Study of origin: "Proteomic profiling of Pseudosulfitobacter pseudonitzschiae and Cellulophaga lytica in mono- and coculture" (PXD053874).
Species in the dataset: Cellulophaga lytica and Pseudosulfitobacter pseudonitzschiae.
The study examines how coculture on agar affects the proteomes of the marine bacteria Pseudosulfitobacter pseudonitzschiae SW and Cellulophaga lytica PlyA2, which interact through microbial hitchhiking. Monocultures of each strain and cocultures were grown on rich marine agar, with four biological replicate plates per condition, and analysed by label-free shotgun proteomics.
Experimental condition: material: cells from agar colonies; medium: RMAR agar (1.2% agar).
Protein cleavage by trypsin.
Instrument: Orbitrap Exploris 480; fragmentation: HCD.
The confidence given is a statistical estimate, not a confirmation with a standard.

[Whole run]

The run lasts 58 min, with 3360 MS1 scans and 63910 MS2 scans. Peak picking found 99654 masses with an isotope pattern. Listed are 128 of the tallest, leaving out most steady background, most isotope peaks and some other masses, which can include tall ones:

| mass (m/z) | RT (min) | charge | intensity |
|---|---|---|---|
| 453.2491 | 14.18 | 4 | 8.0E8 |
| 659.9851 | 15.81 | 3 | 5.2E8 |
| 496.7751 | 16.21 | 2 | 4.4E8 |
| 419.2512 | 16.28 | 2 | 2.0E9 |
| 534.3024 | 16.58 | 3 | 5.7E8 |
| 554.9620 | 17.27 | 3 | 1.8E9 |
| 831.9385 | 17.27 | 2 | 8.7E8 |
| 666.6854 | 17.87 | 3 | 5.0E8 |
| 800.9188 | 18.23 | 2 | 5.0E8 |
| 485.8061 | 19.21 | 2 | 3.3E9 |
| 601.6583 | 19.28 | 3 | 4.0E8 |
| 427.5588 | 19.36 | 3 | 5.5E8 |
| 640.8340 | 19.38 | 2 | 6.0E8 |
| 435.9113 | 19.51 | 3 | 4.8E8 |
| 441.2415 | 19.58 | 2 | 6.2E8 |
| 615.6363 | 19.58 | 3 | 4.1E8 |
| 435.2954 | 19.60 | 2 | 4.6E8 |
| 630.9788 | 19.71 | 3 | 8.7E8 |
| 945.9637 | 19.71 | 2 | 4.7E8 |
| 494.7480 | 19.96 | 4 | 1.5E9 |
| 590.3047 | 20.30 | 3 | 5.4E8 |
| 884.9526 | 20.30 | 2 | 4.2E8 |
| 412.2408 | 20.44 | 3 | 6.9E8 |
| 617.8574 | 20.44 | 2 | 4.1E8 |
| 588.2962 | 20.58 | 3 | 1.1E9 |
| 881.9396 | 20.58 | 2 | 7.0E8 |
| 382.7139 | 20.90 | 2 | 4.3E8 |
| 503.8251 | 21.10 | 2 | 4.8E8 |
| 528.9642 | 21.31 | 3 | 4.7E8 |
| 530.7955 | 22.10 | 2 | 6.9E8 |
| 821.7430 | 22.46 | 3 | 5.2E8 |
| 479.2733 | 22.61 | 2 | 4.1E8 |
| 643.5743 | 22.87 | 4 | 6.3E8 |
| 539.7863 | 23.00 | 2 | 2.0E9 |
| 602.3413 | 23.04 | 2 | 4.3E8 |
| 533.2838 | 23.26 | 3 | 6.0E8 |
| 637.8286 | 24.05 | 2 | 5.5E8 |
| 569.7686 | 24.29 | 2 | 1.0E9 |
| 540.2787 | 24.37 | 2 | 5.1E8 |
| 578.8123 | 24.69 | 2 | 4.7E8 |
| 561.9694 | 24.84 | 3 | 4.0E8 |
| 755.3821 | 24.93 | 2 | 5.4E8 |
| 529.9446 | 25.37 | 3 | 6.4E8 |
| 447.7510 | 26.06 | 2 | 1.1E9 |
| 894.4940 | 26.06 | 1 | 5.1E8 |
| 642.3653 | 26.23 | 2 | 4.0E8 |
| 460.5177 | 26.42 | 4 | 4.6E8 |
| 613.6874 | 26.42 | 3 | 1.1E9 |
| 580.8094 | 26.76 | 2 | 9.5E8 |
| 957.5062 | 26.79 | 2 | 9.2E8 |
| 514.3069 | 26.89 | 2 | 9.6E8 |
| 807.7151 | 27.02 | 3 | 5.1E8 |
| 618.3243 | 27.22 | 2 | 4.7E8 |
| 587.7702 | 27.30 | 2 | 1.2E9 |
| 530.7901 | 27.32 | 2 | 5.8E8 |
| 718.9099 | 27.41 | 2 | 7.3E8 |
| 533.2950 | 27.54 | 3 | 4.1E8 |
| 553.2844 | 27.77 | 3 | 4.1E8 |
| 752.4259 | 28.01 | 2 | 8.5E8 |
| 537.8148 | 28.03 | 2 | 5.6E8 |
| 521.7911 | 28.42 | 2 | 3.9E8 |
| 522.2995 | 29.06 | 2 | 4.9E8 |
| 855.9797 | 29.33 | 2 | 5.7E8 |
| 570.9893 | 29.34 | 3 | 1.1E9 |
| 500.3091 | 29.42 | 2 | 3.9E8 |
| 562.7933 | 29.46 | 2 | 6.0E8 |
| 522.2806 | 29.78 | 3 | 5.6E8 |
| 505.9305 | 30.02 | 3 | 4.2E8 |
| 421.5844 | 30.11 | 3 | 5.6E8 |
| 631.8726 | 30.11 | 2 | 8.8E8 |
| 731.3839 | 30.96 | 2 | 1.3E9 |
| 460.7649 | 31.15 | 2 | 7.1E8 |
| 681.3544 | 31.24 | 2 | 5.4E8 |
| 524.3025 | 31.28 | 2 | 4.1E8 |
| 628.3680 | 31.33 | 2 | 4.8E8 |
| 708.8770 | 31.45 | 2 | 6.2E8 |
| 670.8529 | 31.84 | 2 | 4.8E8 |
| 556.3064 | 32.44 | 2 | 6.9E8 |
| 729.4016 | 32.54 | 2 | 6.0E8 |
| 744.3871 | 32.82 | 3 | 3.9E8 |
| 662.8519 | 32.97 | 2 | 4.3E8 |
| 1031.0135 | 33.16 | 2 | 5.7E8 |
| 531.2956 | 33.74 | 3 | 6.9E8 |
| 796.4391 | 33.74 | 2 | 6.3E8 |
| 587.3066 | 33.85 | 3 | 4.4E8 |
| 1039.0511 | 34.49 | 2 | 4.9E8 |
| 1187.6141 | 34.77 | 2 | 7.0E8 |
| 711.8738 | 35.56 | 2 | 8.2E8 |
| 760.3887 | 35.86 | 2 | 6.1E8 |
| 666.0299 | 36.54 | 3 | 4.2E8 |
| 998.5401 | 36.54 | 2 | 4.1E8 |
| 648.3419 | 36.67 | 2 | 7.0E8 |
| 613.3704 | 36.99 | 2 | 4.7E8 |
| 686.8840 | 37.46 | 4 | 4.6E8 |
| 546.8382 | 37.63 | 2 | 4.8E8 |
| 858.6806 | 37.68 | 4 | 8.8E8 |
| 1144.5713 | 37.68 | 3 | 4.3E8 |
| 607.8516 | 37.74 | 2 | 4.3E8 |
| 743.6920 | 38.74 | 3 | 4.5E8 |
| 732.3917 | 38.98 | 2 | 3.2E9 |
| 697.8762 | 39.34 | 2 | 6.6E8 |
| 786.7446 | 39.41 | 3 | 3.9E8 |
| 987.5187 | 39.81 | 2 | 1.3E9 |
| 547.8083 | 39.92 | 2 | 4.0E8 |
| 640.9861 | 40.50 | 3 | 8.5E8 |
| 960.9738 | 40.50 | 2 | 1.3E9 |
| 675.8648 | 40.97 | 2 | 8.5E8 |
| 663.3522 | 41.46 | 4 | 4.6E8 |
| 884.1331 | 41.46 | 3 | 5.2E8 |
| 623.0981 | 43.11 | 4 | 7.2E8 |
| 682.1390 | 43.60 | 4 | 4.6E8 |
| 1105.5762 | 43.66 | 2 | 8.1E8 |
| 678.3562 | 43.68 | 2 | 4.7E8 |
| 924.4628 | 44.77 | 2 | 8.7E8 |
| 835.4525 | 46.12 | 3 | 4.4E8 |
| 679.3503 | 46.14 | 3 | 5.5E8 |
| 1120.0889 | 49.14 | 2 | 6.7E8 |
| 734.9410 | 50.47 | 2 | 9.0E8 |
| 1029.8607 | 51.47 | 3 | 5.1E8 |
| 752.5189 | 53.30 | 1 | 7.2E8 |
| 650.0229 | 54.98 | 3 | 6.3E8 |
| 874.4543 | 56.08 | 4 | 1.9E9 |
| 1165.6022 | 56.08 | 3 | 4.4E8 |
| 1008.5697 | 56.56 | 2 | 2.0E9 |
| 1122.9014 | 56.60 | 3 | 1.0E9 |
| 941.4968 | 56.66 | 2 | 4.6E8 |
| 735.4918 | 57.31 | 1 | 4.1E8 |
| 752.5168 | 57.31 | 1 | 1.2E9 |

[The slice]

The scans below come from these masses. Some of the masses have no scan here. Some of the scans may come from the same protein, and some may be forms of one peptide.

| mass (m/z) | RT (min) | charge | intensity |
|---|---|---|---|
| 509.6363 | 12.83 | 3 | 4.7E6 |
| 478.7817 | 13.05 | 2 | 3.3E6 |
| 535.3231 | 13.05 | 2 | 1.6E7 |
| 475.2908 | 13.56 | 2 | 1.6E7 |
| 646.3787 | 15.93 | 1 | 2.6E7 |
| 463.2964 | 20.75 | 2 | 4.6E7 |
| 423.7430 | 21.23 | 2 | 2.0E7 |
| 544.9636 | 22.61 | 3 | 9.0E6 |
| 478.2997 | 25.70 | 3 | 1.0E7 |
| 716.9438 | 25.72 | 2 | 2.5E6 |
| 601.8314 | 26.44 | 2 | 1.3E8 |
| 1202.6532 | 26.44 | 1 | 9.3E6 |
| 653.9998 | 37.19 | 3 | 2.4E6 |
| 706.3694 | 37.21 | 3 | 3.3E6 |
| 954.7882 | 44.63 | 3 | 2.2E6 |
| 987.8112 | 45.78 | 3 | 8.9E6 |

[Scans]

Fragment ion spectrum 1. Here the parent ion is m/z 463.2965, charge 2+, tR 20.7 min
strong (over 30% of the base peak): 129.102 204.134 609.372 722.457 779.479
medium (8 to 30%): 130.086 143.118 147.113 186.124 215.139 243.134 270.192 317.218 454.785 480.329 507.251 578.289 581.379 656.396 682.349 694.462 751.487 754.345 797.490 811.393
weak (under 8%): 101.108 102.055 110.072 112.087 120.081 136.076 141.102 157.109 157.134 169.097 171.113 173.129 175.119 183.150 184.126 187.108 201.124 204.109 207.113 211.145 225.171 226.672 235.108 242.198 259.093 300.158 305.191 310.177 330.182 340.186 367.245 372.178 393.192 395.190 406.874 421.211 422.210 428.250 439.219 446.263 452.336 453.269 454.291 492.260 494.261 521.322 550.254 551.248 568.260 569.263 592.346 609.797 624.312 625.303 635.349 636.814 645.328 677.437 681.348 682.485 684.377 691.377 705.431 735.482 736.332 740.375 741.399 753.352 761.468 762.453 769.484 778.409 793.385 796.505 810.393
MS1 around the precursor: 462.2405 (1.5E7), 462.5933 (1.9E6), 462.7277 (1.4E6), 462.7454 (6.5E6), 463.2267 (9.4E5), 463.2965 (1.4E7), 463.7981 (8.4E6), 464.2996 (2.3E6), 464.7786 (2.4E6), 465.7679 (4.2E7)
Peak identities:
* 147.113 = y(1) +K
* 204.134 = y(2) +G
* 317.218 = y(3) +L
* 446.263 = y(4) +E
* 656.396 = y(6) +PI
* 769.484 = y(7) +I
* 270.192 = b(2) +RI
* 367.245 = b(3) +P
* 480.329 = b(4) +I
* 609.372 = b(5) +E
* 305.191 = b(5)++
* 722.457 = b(6) +L
* 779.479 = b(7) +G
* 129.102 = y(1)-H2O
* 130.086 = y(1)-NH3
* 186.124 = y(2)-H2O
* 187.108 = y(2)-NH3
* 428.250 = y(4)-H2O
* 592.346 = b(5)-NH3
* 705.431 = b(6)-NH3
* 761.468 = b(7)-H2O
* 762.453 = b(7)-NH3
* 242.198 = a(2)
* 452.336 = a(4)
* 581.379 = a(5)
* 694.462 = a(6)
* 751.487 = a(7)
* 454.291 = parent-H2O++
* 454.785 = parent-NH3++
* 143.118 = internal LG-CO
* 171.113 = internal LG
* 183.150 = internal IP-CO
* 211.145 = internal IP
* 215.139 = internal IE-CO
* 243.134 = internal IE
* 300.158 = internal ELG
* 340.186 = internal PIE
* 453.269 = internal IPIE
* 101.108 = Imm-K
* 102.055 = Imm-E
* 112.087 = Imm-R-NH3
Suggested sequence: RIPIELGK
Chance of being right: 0.99

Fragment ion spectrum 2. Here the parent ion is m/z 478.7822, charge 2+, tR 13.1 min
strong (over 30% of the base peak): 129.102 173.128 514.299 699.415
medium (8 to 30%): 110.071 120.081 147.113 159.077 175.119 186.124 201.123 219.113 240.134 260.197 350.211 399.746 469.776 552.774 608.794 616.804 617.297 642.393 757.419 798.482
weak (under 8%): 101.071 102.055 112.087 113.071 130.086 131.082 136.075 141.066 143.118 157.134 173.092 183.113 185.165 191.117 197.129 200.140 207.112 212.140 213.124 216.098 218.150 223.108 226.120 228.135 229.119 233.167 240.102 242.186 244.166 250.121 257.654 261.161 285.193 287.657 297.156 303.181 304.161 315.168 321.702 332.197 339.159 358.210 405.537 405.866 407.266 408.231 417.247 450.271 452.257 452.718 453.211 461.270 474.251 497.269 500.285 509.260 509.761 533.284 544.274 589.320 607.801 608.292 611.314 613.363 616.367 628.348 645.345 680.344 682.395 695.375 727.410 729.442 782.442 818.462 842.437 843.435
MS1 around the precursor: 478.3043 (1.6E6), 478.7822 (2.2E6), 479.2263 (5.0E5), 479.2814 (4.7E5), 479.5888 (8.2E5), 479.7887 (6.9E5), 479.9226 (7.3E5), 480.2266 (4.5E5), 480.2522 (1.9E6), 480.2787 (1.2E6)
Peak identities:
* 175.119 = y(1) +R
* 304.161 = y(2) +E
* 417.247 = y(3) +L
* 514.299 = y(4) +P
* 257.654 = y(4)++
* 642.393 = y(5) +K
* 321.702 = y(5)++
* 699.415 = y(6) +G
* 350.211 = y(6)++
* 798.482 = y(7) +V
* 399.746 = y(7)++
* 450.271 = y(8)++ +T
* 159.077 = b(2) +GT
* 315.168 = b(4) +VG
* 782.442 = b(8)
* 497.269 = y(4)-NH3
* 682.395 = y(6)-NH3
* 141.066 = b(2)-H2O
* 240.134 = b(3)-H2O
* 297.156 = b(4)-H2O
* 131.082 = a(2)
* 469.776 = parent-H2O++
* 173.128 = internal TV-CO
* 183.113 = internal TV-H2O
* 186.124 = internal GK
* 201.123 = internal TV
* 285.193 = internal VGK
* 102.055 = Imm-E
* 112.087 = Imm-R-NH3
Suggested sequence: GTVGKPLER
Chance of being right: 0.99

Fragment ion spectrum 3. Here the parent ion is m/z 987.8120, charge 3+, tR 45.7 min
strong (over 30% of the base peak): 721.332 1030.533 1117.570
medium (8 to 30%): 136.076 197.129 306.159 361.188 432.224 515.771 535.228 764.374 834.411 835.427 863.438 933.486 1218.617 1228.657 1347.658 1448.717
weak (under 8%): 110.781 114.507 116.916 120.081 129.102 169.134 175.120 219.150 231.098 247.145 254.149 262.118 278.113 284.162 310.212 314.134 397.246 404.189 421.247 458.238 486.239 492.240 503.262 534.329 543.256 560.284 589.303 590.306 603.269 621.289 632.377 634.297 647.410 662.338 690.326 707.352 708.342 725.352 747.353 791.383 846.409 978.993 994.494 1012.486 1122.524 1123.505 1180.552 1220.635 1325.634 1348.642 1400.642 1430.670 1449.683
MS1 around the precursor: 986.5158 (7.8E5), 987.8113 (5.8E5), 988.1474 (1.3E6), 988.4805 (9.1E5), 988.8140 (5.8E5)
Peak identities:
* 175.120 = y(1) +R
* 306.159 = y(2) +M
* 535.228 = y(4) +ND
* 634.297 = y(5) +V
* 721.332 = y(6) +S
* 834.411 = y(7) +I
* 933.486 = y(8) +V
* 1030.533 = y(9) +P
* 515.771 = y(9)++
* 1117.570 = y(10) +S
* 1218.617 = y(11) +T
* 1347.658 = y(12) +E
* 1448.717 = y(13) +T
* 247.145 = b(2) +VF
* 361.188 = b(3) +N
* 432.224 = b(4) +A
* 503.262 = b(5) +A
* 560.284 = b(6) +G
* 707.352 = b(7) +F
* 764.374 = b(8) +G
* 863.438 = b(9) +V
* 994.494 = b(10) +M
* 1180.552 = b(12) +EG
* 1400.642 = b(14) +YG
* 458.238 = y(8)-H2O++
* 486.239 = b(5)-NH3
* 543.256 = b(6)-NH3
* 690.326 = b(7)-NH3
* 747.353 = b(8)-NH3
* 846.409 = b(9)-NH3
* 219.150 = a(2)
* 169.134 = internal PV-CO
* 197.129 = internal PV
* 231.098 = internal TE
* 262.118 = internal FN
* 278.113 = internal GYG
* 284.162 = internal SPV
* 310.212 = internal PVI
* 397.246 = internal SPVI
* 120.081 = Imm-F
* 136.076 = Imm-Y
Suggested sequence: VFNAAGFGVMEGYGLTETSPVISVNDMR
Chance of being right: 0.99

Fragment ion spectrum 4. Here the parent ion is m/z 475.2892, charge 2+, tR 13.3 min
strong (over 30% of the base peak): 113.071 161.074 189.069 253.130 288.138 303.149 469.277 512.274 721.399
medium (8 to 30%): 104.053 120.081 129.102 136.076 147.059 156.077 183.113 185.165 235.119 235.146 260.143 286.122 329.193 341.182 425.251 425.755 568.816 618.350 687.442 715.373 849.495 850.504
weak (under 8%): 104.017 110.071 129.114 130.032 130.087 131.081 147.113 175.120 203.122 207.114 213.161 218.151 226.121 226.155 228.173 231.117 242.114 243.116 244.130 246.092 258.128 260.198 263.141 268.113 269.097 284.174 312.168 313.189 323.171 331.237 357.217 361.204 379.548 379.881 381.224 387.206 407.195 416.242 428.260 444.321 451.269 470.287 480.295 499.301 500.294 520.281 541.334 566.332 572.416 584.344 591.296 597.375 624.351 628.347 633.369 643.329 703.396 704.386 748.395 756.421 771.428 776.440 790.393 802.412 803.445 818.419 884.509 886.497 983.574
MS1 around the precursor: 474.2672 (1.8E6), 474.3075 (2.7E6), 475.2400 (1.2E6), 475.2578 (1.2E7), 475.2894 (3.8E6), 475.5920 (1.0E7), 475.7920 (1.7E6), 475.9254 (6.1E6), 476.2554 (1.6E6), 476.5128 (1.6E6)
Peak identities:
* 147.113 = y(1) +K
* 218.151 = y(2) +A
* 331.237 = y(3) +I
* 444.321 = y(4) +I
* 572.416 = y(5) +K
* 687.442 = y(6) +D
* 850.504 = y(7) +Y
* 425.755 = y(7)++
* 263.141 = b(2) +VY
* 129.102 = y(1)-H2O
* 130.087 = y(1)-NH3
* 235.146 = a(2)
* 136.076 = Imm-Y
Suggested sequence: VYDKIIAK
Chance of being right: 0.90

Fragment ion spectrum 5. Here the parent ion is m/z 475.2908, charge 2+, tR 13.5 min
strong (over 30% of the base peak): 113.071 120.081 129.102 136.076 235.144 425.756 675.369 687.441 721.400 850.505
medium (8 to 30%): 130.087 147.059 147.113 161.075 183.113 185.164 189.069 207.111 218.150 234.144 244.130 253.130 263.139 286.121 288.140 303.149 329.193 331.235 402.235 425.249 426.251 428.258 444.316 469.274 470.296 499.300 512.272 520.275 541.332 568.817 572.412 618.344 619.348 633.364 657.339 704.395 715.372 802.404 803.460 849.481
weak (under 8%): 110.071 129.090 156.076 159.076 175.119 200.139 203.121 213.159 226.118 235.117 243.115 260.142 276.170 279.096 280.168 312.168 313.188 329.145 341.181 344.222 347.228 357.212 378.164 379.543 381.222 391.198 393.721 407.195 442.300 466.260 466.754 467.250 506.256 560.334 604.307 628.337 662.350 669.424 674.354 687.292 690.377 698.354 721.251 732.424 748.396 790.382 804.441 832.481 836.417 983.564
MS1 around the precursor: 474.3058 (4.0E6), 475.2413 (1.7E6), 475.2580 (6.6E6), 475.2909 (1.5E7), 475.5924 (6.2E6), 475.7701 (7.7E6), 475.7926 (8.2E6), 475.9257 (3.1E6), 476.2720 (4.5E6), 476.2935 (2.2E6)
The same precursor as scan 4 and at about the same time. The peaks in common include that scan's y(1), y(2), y(3), y(4), y(5), y(6), y(7) and y(7)++.
Peak identities:
* 147.113 = y(1) +K
* 218.150 = y(2) +A
* 331.235 = y(3) +I
* 444.316 = y(4) +I
* 572.412 = y(5) +K
* 687.441 = y(6) +D
* 344.222 = y(6)++
* 850.505 = y(7) +Y
* 425.756 = y(7)++
* 263.139 = b(2) +VY
* 378.164 = b(3) +D
* 506.256 = b(4) +K
* 619.348 = b(5) +I
* 732.424 = b(6) +I
* 803.460 = b(7) +A
* 402.235 = b(7)++
* 129.102 = y(1)-H2O
* 130.087 = y(1)-NH3
* 200.139 = y(2)-H2O
* 669.424 = y(6)-H2O
* 832.481 = y(7)-H2O
* 393.721 = b(7)-NH3++
* 235.144 = a(2)
* 244.130 = internal DK
* 279.096 = internal YD
* 357.212 = internal DKI
* 407.195 = internal YDK
* 470.296 = internal DKII
* 520.275 = internal YDKI
* 136.076 = Imm-Y
Suggested sequence: VYDKIIAK
Chance of being right: 0.99
Probable second peptide in the scan: FKDNVLSK [z=2] - y(2) 234.144, b(2) 276.170, y(3) 347.228, b(3) 391.198, b(5) 604.307, y(6) 675.369

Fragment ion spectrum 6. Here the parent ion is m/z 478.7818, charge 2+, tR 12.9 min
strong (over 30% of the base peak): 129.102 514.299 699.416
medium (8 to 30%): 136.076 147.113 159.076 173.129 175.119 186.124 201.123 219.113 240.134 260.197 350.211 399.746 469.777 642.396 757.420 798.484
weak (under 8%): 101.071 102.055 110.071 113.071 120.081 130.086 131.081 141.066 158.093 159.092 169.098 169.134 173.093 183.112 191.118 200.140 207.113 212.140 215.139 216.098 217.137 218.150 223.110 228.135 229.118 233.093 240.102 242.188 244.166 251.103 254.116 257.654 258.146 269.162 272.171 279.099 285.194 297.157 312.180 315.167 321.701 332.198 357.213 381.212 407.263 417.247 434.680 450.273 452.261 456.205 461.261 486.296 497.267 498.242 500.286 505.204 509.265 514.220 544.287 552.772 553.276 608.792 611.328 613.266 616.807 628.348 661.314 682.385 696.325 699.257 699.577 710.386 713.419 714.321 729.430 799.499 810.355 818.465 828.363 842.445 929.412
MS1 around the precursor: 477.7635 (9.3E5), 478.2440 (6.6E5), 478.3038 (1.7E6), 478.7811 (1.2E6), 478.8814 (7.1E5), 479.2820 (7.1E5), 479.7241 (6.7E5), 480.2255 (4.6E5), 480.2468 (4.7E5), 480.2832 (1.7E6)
The same precursor as scan 2 and at about the same time. Shared peaks include scan 2's y(4)++, y(5), y(5)++, y(6), y(6)++, y(7), y(7)++ and y(8)++.
Peak identities:
* 175.119 = y(1) +R
* 417.247 = y(3) +LE
* 514.299 = y(4) +P
* 257.654 = y(4)++
* 642.396 = y(5) +K
* 321.701 = y(5)++
* 699.416 = y(6) +G
* 350.211 = y(6)++
* 798.484 = y(7) +V
* 399.746 = y(7)++
* 450.273 = y(8)++ +T
* 159.076 = b(2) +GT
* 258.146 = b(3) +V
* 315.167 = b(4) +G
* 158.093 = y(1)-NH3
* 682.385 = y(6)-NH3
* 141.066 = b(2)-H2O
* 240.134 = b(3)-H2O
* 297.157 = b(4)-H2O
* 131.081 = a(2)
* 469.777 = parent-H2O++
* 173.129 = internal TV-CO
* 183.112 = internal TV-H2O
* 186.124 = internal GK
* 201.123 = internal TV
* 285.194 = internal VGK
* 102.055 = Imm-E
Suggested sequence: GTVGKPLER
Chance of being right: 0.99

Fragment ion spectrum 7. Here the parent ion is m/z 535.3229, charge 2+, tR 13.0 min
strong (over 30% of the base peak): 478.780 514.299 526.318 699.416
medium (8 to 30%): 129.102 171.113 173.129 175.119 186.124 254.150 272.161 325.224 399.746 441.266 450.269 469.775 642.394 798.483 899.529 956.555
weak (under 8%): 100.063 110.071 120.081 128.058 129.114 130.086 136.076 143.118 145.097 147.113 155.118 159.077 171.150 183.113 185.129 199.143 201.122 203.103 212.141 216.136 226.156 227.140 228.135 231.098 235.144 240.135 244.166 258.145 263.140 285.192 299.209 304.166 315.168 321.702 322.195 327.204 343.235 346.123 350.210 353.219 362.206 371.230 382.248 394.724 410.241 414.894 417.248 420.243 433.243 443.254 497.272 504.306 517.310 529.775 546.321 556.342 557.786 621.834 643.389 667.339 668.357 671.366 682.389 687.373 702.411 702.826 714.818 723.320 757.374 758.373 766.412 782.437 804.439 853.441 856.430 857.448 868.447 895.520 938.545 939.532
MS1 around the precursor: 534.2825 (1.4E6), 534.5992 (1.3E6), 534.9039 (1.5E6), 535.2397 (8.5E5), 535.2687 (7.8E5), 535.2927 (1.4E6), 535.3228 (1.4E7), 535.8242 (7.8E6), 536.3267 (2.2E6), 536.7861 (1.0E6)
Against scan 2, this peptide measures about 113.08 Da heavier. The two peak together, so the shorter may have broken off the longer in the ion source. The peaks in common include scan 2's y(4), y(5), y(5)++, y(6), y(6)++, y(7), y(7)++ and y(8)++. Shifted by that mass: scan 2's b(2) to 272.161 (b(3) here), b(8) to 895.520 (b(9) here).
Peak identities:
* 175.119 = y(1) +R
* 304.166 = y(2) +E
* 417.248 = y(3) +L
* 514.299 = y(4) +P
* 642.394 = y(5) +K
* 321.702 = y(5)++
* 699.416 = y(6) +G
* 350.210 = y(6)++
* 798.483 = y(7) +V
* 399.746 = y(7)++
* 899.529 = y(8) +T
* 450.269 = y(8)++
* 956.555 = y(9) +G
* 478.780 = y(9)++
* 171.113 = b(2) +IG
* 272.161 = b(3) +T
* 371.230 = b(4) +V
* 556.342 = b(6) +GK
* 327.204 = b(7)++ +P
* 895.520 = b(9) +LE
* 497.272 = y(4)-NH3
* 682.389 = y(6)-NH3
* 441.266 = y(8)-H2O++
* 938.545 = y(9)-H2O
* 939.532 = y(9)-NH3
* 469.775 = y(9)-H2O++
* 254.150 = b(3)-H2O
* 353.219 = b(4)-H2O
* 410.241 = b(5)-H2O
* 143.118 = a(2)
* 244.166 = a(3)
* 343.235 = a(4)
* 526.318 = parent-H2O++
* 159.077 = internal GT
* 173.129 = internal TV-CO
* 183.113 = internal TV-H2O
* 186.124 = internal GK
* 201.122 = internal TV
* 226.156 = internal KP
* 240.135 = internal GTV-H2O
* 258.145 = internal GTV
* 285.192 = internal VGK
* 315.168 = internal GTVG
* 382.248 = internal VGKP
* 129.114 = Imm-R
Suggested sequence: IGTVGKPLER
Chance of being right: 0.99

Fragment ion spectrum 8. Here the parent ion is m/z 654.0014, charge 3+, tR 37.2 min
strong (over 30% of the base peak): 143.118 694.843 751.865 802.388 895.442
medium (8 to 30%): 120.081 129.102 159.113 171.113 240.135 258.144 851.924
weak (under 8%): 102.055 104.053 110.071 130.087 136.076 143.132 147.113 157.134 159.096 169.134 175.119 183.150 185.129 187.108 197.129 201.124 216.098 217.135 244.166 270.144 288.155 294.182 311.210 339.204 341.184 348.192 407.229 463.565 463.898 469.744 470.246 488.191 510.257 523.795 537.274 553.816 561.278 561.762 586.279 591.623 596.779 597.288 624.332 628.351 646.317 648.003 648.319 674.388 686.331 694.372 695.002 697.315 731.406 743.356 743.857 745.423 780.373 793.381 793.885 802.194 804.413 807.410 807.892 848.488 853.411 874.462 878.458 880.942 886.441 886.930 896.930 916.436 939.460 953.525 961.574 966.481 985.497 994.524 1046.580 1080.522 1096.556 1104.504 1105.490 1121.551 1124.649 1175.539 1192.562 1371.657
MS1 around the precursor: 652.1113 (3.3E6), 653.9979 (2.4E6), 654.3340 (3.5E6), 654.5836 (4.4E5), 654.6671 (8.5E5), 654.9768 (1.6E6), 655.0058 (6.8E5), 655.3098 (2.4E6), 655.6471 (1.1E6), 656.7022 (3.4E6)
Peak identities:
* 147.113 = y(1) +K
* 294.182 = y(2) +F
* 510.257 = y(4) +ES
* 694.372 = y(6) +AL
* 895.442 = y(8) +SN
* 994.524 = y(9) +V
* 853.411 = b(8)
* 966.481 = b(9) +L
* 130.087 = y(1)-NH3
* 470.246 = b(5)-H2O
* 129.102 = a(2)
* 648.003 = parent-H2O+++
* 648.319 = parent-NH3+++
* 102.055 = Imm-E
* 104.053 = Imm-M
* 110.071 = Imm-H
* 120.081 = Imm-F
Suggested sequence: GVMLSHNNLVSNALESFK
Chance of being right: 0.80
Probable second peptide in the scan: ALYLTQVLYPK [z=2] - b(2) 185.129, y(2) 244.166, b(3) 348.192, y(3) 407.229, y(7) 848.488, y(8) 961.574

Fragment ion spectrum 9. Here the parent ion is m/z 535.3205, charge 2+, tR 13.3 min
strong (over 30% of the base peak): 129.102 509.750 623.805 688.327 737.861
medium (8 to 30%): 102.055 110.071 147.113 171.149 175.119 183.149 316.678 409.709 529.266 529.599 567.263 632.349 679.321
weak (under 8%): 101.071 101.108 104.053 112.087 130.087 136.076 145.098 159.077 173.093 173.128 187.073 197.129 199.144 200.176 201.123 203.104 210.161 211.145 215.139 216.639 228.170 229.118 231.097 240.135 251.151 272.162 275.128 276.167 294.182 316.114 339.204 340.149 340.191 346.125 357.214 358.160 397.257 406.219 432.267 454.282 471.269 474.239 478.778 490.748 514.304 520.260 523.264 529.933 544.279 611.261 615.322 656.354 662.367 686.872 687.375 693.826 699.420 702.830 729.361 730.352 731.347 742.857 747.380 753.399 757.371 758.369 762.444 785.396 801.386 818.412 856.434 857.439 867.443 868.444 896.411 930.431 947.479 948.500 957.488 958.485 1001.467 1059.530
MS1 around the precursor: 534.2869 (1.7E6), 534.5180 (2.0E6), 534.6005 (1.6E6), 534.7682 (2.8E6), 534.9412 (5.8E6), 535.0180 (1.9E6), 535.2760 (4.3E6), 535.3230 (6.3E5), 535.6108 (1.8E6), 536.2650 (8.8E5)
Same precursor as scan 7 and at about the same time. The peaks in common include scan 7's b(3), y(1), y(4), y(6) and y(9)++.
Peak identities:
* 175.119 = y(1) +R
* 514.304 = y(4) +PLE
* 699.420 = y(6) +GK
* 478.778 = y(9)++ +GTV
* 272.162 = b(3) +IGT
* 101.108 = Imm-K
* 102.055 = Imm-E
* 112.087 = Imm-R-NH3
Suggested sequence: IGTVGKPLER
Chance of being right: 0.80

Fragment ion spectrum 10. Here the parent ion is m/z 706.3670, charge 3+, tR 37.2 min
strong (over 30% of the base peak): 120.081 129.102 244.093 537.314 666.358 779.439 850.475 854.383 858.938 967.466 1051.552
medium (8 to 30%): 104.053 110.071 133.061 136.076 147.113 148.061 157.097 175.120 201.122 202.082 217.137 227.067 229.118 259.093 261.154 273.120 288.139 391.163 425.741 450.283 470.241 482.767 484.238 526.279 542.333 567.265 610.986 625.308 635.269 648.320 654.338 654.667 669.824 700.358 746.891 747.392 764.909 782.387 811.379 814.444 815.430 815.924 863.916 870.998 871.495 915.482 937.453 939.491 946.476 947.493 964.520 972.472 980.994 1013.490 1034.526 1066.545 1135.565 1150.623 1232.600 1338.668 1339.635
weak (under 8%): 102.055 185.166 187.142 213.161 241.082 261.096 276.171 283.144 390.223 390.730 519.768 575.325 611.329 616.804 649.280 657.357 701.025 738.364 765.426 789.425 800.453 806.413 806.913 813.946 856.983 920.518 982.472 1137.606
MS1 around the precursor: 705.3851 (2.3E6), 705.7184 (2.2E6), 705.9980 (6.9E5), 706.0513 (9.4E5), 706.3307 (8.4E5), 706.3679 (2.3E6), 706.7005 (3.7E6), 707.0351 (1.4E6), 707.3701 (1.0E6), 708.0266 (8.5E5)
Peak identities:
* 175.120 = y(1) +R
* 450.283 = y(3) +FK
* 537.314 = y(4) +S
* 666.358 = y(5) +E
* 779.439 = y(6) +L
* 390.223 = y(6)++
* 850.475 = y(7) +A
* 425.741 = y(7)++
* 964.520 = y(8) +N
* 482.767 = y(8)++
* 1051.552 = y(9) +S
* 526.279 = y(9)++
* 1150.623 = y(10) +V
* 746.891 = y(13)++ +NN(+0.98)L
* 815.430 = y(14)++ +H
* 858.938 = y(15)++ +S
* 915.482 = y(16)++ +L
* 980.994 = y(17)++ +M
* 654.338 = y(17)+++
* 157.097 = b(2) +GV
* 288.139 = b(3) +M
* 625.308 = b(6) +LSH
* 854.383 = b(8) +NN(+0.98)
* 967.466 = b(9) +L
* 484.238 = b(9)++
* 1066.545 = b(10) +V
* 1338.668 = b(13) +SNA
* 669.824 = b(13)++
* 947.493 = y(8)-NH3
* 1034.526 = y(9)-NH3
* 806.413 = y(14)-H2O++
* 806.913 = y(14)-NH3++
* 972.472 = y(17)-NH3++
* 470.241 = b(5)-H2O
* 1135.565 = b(11)-H2O
* 782.387 = b(15)-NH3++
* 129.102 = a(2)
* 700.358 = parent-H2O+++
* 185.166 = internal LV-CO
* 201.122 = internal LS
* 202.082 = internal SN
* 213.161 = internal LV
* 229.118 = internal N(+0.98)L
* 273.120 = internal SNA
* 276.171 = internal FK
* 102.055 = Imm-E
* 104.053 = Imm-M
* 110.071 = Imm-H
* 120.081 = Imm-F
* 654.667 = y(17)+++ 13C
* 747.392 = y(13)++ 13C
* 815.924 = y(14)++ 13C
Suggested sequence: GVMLSHNN(+0.98)LVSNALESFKR
Chance of being right: 0.50
Lower-ranked matches: GVMLSHN(+0.98)NLVSNALESFKR 0.50
Localization is not certain.

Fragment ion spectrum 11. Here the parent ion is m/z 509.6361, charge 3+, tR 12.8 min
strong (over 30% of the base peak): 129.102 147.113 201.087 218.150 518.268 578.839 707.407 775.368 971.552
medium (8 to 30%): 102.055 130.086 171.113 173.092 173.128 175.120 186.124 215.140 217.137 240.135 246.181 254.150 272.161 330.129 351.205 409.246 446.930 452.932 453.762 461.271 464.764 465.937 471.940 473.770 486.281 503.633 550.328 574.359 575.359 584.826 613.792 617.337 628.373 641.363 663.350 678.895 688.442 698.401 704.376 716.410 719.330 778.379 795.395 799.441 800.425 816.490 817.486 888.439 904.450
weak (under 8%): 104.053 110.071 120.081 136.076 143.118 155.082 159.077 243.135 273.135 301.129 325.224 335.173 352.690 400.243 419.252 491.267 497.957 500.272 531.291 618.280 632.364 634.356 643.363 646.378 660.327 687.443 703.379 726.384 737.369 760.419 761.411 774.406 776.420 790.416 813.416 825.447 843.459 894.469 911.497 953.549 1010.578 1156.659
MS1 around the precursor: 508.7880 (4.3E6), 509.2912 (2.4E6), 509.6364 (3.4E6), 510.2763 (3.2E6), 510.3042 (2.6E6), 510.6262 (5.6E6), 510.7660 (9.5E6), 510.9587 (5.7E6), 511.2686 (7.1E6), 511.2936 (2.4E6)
Relative to scan 7, this peptide measures about 457.26 Da heavier. The peaks in common include that scan's b(2) and b(3). Shifted by that mass, divided by the ion's charge: scan 7's y(2) to 761.411 (y(6) here), y(4) to 971.552 (y(8) here), y(5)++ to 550.328 (y(9)++ here), y(6) to 1156.659 (y(10) here), y(6)++ to 578.839 (y(10)++ here).
Peak identities:
* 147.113 = y(1) +K
* 246.181 = y(2) +V
* 761.411 = y(6)
* 971.552 = y(8) +PL
* 486.281 = y(8)++
* 550.328 = y(9)++ +K
* 1156.659 = y(10) +G
* 578.839 = y(10)++
* 628.373 = y(11)++ +V
* 419.252 = y(11)+++
* 678.895 = y(12)++ +T
* 452.932 = y(12)+++
* 707.407 = y(13)++ +G
* 471.940 = y(13)+++
* 171.113 = b(2) +IG
* 272.161 = b(3) +T
* 641.363 = b(12)++
* 129.102 = y(1)-H2O
* 130.086 = y(1)-NH3
* 953.549 = y(8)-H2O
* 698.401 = y(13)-H2O++
* 254.150 = b(3)-H2O
* 143.118 = a(2)
* 503.633 = parent-H2O+++
* 726.384 = internal PLERTE
* 102.055 = Imm-E
Suggested sequence: IGTVGKPLERTEVK
Chance of being right: 0.99
Probable second peptide in the scan: AEELLKDAK [z=2] - b(2) 201.087, y(2) 218.150, b(3) 330.129, y(4) 461.271, y(5) 574.359, y(6) 687.443

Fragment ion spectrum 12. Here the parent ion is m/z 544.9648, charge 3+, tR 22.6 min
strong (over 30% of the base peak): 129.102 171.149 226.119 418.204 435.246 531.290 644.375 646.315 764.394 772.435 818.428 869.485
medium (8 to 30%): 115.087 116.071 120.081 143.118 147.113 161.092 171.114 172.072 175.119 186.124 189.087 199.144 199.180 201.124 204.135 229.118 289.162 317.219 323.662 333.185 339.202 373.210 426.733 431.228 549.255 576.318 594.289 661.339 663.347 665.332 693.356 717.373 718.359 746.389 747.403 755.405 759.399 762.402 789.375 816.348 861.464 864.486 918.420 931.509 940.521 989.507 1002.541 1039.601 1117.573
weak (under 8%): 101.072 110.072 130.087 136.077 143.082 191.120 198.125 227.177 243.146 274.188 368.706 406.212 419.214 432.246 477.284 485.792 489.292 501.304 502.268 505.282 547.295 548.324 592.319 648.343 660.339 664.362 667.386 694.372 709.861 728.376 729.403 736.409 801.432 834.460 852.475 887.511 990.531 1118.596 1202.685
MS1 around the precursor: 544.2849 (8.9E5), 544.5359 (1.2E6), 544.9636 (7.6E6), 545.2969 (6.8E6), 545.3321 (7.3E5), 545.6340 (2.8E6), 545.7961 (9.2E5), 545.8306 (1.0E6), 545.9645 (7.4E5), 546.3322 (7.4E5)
Peak identities:
* 175.119 = y(1) +R
* 289.162 = y(2) +N
* 418.204 = y(3) +E
* 531.290 = y(4) +L
* 644.375 = y(5) +L
* 772.435 = y(6) +Q
* 869.485 = y(7) +P
* 435.246 = y(7)++
* 940.521 = y(8) +A
* 1039.601 = y(9) +V
* 189.087 = b(2) +TS
* 431.228 = b(5) +GGK
* 594.289 = b(6) +Y
* 693.356 = b(7) +V
* 764.394 = b(8) +A
* 989.507 = b(10) +PQ
* 755.405 = y(6)-NH3
* 426.733 = y(7)-NH3++
* 746.389 = b(8)-H2O
* 161.092 = a(2)
* 143.118 = internal VA-CO
* 171.114 = internal VA
* 186.124 = internal GK
* 198.125 = internal PQ-CO
* 199.180 = internal LL-CO
* 226.119 = internal PQ
* 227.177 = internal LL
* 243.146 = internal GGK
* 339.202 = internal PQL
* 406.212 = internal GGKY
* 101.072 = Imm-Q
* 136.077 = Imm-Y
Suggested sequence: TSGGKYVAPQLLENR
Chance of being right: 0.99
Probable second peptide in the scan: VVNGFDAITTDKPEK [z=3] - y(1) 147.113, b(2) 199.144, y(3) 373.210, y(4) 501.304, y(7) 818.428, y(8) 931.509, y(10) 1117.573

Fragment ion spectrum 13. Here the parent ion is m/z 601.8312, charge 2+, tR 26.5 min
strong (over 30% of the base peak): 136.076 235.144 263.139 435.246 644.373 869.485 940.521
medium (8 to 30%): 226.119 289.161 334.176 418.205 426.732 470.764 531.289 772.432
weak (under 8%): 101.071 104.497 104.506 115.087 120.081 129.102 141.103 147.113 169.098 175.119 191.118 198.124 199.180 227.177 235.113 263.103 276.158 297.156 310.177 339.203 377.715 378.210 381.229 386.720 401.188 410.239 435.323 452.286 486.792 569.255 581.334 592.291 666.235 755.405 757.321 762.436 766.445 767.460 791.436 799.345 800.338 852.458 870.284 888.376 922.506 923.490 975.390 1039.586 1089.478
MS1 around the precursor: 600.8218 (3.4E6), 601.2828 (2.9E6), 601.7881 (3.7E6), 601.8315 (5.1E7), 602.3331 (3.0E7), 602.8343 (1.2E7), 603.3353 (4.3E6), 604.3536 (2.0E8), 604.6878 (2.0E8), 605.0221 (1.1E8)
Compared with scan 12, the neutral mass is about 430.22 Da lighter. Shared peaks include that scan's y(3), y(4), y(5), y(6), y(7), y(7)++, y(8) and y(9). Moved by the same mass: that scan's b(7) to 263.139 (b(2) here), b(8) to 334.176 (b(3) here).
Peak identities:
* 175.119 = y(1) +R
* 289.161 = y(2) +N
* 418.205 = y(3) +E
* 531.289 = y(4) +L
* 644.373 = y(5) +L
* 772.432 = y(6) +Q
* 386.720 = y(6)++
* 869.485 = y(7) +P
* 435.246 = y(7)++
* 940.521 = y(8) +A
* 470.764 = y(8)++
* 1039.586 = y(9) +V
* 263.139 = b(2) +YV
* 334.176 = b(3) +A
* 755.405 = y(6)-NH3
* 377.715 = y(6)-H2O++
* 378.210 = y(6)-NH3++
* 852.458 = y(7)-NH3
* 426.732 = y(7)-NH3++
* 922.506 = y(8)-H2O
* 923.490 = y(8)-NH3
* 235.144 = a(2)
* 141.103 = internal AP-CO
* 169.098 = internal AP
* 198.124 = internal PQ-CO
* 199.180 = internal LL-CO
* 226.119 = internal PQ
* 227.177 = internal LL
* 297.156 = internal APQ
* 339.203 = internal PQL
* 410.239 = internal APQL
* 452.286 = internal PQLL
* 581.334 = internal PQLLE
* 101.071 = Imm-Q
* 136.076 = Imm-Y
Suggested sequence: YVAPQLLENR
Chance of being right: 0.99

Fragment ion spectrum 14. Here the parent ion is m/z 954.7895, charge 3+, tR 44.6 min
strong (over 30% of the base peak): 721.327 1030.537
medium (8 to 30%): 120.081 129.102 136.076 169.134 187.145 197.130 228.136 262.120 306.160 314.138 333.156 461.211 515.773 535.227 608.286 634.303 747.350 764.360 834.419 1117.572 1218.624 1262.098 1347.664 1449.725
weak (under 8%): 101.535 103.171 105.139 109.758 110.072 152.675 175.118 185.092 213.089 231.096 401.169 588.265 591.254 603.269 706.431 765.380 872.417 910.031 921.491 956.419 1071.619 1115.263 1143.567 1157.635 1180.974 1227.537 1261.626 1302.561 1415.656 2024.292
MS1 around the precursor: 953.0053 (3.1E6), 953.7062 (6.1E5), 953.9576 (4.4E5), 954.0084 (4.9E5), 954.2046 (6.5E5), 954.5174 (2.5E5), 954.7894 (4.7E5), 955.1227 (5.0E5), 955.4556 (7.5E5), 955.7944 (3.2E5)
Compared with scan 3, this peptide measures about 99.07 Da lighter. Shared peaks include that scan's y(5), y(6), y(7), y(9), y(9)++, y(10), y(11) and y(12). Moved by the same mass: scan 3's b(3) to 262.120 (b(2) here), b(4) to 333.156 (b(3) here), b(6) to 461.211 (b(5) here), b(7) to 608.286 (b(6) here).
Peak identities:
* 175.118 = y(1) +R
* 306.160 = y(2) +M
* 535.227 = y(4) +ND
* 634.303 = y(5) +V
* 721.327 = y(6) +S
* 834.419 = y(7) +I
* 1030.537 = y(9) +PV
* 515.773 = y(9)++
* 1117.572 = y(10) +S
* 1218.624 = y(11) +T
* 1347.664 = y(12) +E
* 262.120 = b(2) +FN
* 333.156 = b(3) +A
* 461.211 = b(5) +AG
* 608.286 = b(6) +F
* 591.254 = b(6)-NH3
* 747.350 = b(8)-NH3
* 1227.537 = b(12)-NH3
* 169.134 = internal PV-CO
* 185.092 = internal SP
* 197.130 = internal PV
* 213.089 = internal TE-H2O
* 231.096 = internal TE
* 120.081 = Imm-F
* 136.076 = Imm-Y
Suggested sequence: FNAAGFGVMEGYGLTETSPVISVNDMR
Chance of being right: 0.99

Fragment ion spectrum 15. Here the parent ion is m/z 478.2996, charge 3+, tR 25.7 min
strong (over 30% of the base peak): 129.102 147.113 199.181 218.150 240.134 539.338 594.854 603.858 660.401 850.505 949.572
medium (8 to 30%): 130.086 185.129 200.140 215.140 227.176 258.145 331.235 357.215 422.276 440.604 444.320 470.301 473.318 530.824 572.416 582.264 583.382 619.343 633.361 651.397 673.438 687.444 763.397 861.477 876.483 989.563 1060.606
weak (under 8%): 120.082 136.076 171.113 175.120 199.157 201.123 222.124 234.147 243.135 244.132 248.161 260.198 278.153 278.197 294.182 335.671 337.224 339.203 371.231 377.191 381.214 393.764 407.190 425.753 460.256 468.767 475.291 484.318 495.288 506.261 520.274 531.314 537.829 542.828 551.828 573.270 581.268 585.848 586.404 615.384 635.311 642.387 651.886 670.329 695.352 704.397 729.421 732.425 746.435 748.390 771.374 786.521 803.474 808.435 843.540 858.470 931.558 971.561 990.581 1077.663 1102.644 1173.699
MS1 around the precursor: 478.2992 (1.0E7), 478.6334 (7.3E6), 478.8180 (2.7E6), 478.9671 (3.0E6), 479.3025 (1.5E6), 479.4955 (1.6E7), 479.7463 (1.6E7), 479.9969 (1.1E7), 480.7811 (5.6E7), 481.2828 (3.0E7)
Against scan 5, this peptide measures about 483.31 Da heavier. Shared peaks include scan 5's y(1), y(2), y(3), y(4), y(5), y(6), y(7) and y(7)++. Moved by the same mass: that scan's b(2) to 746.435 (b(6) here), b(3) to 861.477 (b(7) here), b(4) to 989.563 (b(8) here), b(5) to 1102.644 (b(9) here).
Peak identities:
* 147.113 = y(1) +K
* 218.150 = y(2) +A
* 331.235 = y(3) +I
* 444.320 = y(4) +I
* 572.416 = y(5) +K
* 687.444 = y(6) +D
* 850.505 = y(7) +Y
* 425.753 = y(7)++
* 949.572 = y(8) +V
* 475.291 = y(8)++
* 1077.663 = y(9) +K
* 539.338 = y(9)++
* 603.858 = y(10)++ +E
* 660.401 = y(11)++ +L
* 440.604 = y(11)+++
* 227.176 = b(2) +LL
* 484.318 = b(4) +EK
* 583.382 = b(5) +V
* 746.435 = b(6) +Y
* 861.477 = b(7) +D
* 989.563 = b(8) +K
* 495.288 = b(8)++
* 1102.644 = b(9) +I
* 551.828 = b(9)++
* 129.102 = y(1)-H2O
* 130.086 = y(1)-NH3
* 200.140 = y(2)-H2O
* 201.123 = y(2)-NH3
* 278.197 = y(5)-NH3++
* 931.558 = y(8)-H2O
* 530.824 = y(9)-NH3++
* 594.854 = y(10)-H2O++
* 651.397 = y(11)-H2O++
* 651.886 = y(11)-NH3++
* 234.147 = b(4)-NH3++
* 729.421 = b(6)-NH3
* 971.561 = b(8)-H2O
* 542.828 = b(9)-H2O++
* 199.181 = a(2)
* 185.129 = internal IA
* 215.140 = internal LE-CO
* 240.134 = internal EK-H2O
* 243.135 = internal LE
* 258.145 = internal EK
* 339.203 = internal EKV-H2O
* 357.215 = internal EKV
* 371.231 = internal LEK
* 407.190 = internal YDK
* 470.301 = internal LEKV
* 506.261 = internal KVYD
* 520.274 = internal EKVY
* 136.076 = Imm-Y
Suggested sequence: LLEKVYDKIIAK
Chance of being right: 0.99

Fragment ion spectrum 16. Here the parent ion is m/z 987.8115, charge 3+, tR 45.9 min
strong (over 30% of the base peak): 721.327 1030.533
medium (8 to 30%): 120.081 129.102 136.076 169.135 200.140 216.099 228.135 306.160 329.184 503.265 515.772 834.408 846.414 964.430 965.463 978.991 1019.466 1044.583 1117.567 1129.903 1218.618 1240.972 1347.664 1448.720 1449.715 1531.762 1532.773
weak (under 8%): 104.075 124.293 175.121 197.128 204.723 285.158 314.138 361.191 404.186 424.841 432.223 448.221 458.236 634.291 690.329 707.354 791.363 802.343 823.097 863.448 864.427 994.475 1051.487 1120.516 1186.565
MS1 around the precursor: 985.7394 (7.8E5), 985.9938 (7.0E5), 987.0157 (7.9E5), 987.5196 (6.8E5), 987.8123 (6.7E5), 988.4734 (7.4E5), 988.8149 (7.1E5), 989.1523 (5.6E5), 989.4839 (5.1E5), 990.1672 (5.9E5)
The same precursor as scan 3 and at about the same time. Shared peaks include that scan's y(6), y(7), y(9), y(9)++, y(10), y(11), y(12) and y(13).
Peak identities:
* 175.121 = y(1) +R
* 306.160 = y(2) +M
* 634.291 = y(5) +VND
* 721.327 = y(6) +S
* 834.408 = y(7) +I
* 1030.533 = y(9) +PV
* 515.772 = y(9)++
* 1117.567 = y(10) +S
* 1218.618 = y(11) +T
* 1347.664 = y(12) +E
* 1448.720 = y(13) +T
* 361.191 = b(3) +VFN
* 432.223 = b(4) +A
* 503.265 = b(5) +A
* 707.354 = b(7) +GF
* 863.448 = b(9) +GV
* 994.475 = b(10) +M
* 458.236 = y(8)-H2O++
* 690.329 = b(7)-NH3
* 846.414 = b(9)-NH3
* 169.135 = internal PV-CO
* 197.128 = internal PV
* 120.081 = Imm-F
* 136.076 = Imm-Y
* 1449.715 = y(13) 13C
Suggested sequence: VFNAAGFGVMEGYGLTETSPVISVNDMR
Chance of being right: 0.99

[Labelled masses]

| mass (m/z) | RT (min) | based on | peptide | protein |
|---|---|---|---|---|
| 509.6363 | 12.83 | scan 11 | IGTVGKPLERTEVK | Long-chain-fatty-acid--CoA ligase (F0RIM0) |
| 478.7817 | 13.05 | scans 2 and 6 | GTVGKPLER | Long-chain-fatty-acid--CoA ligase (F0RIM0) |
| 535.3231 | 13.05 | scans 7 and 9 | IGTVGKPLER | Long-chain-fatty-acid--CoA ligase (F0RIM0) |
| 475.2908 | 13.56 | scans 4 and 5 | VYDKIIAK | Long-chain-fatty-acid--CoA ligase (F0RIM0) |
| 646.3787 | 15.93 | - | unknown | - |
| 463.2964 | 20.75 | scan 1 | RIPIELGK | Long-chain-fatty-acid--CoA ligase (F0RIM0) |
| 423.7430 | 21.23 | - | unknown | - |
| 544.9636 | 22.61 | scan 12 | TSGGKYVAPQLLENR | Long-chain-fatty-acid--CoA ligase (F0RIM0) |
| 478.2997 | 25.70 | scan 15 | LLEKVYDKIIAK | Long-chain-fatty-acid--CoA ligase (F0RIM0) |
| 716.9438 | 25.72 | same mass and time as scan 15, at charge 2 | LLEKVYDKIIAK | Long-chain-fatty-acid--CoA ligase (F0RIM0) |
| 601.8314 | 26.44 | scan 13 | YVAPQLLENR | Long-chain-fatty-acid--CoA ligase (F0RIM0) |
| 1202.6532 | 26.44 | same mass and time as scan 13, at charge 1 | YVAPQLLENR | Long-chain-fatty-acid--CoA ligase (F0RIM0) |
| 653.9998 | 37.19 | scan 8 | GVMLSHNNLVSNALESFK (uncertain) | Long-chain-fatty-acid--CoA ligase (F0RIM0), if the peptide is right |
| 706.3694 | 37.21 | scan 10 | GVMLSHNN(+0.98)LVSNALESFKR (site uncertain) | Long-chain-fatty-acid--CoA ligase (F0RIM0) |
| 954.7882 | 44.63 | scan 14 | FNAAGFGVMEGYGLTETSPVISVNDMR | Long-chain-fatty-acid--CoA ligase (F0RIM0) |
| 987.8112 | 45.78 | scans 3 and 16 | VFNAAGFGVMEGYGLTETSPVISVNDMR | Long-chain-fatty-acid--CoA ligase (F0RIM0) |

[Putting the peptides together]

- Scans 1, 2, 3, 4, 5, 6, 7, 10, 11, 12, 13, 14, 15 and 16: 11 peptides of Long-chain-fatty-acid--CoA ligase (Celly_2547, F0RIM0). These scans cover residues 190-215, 269-280, 352-379, 385-398 and 458-472 of its 589 residues. Scans 8 and 9 may belong here too.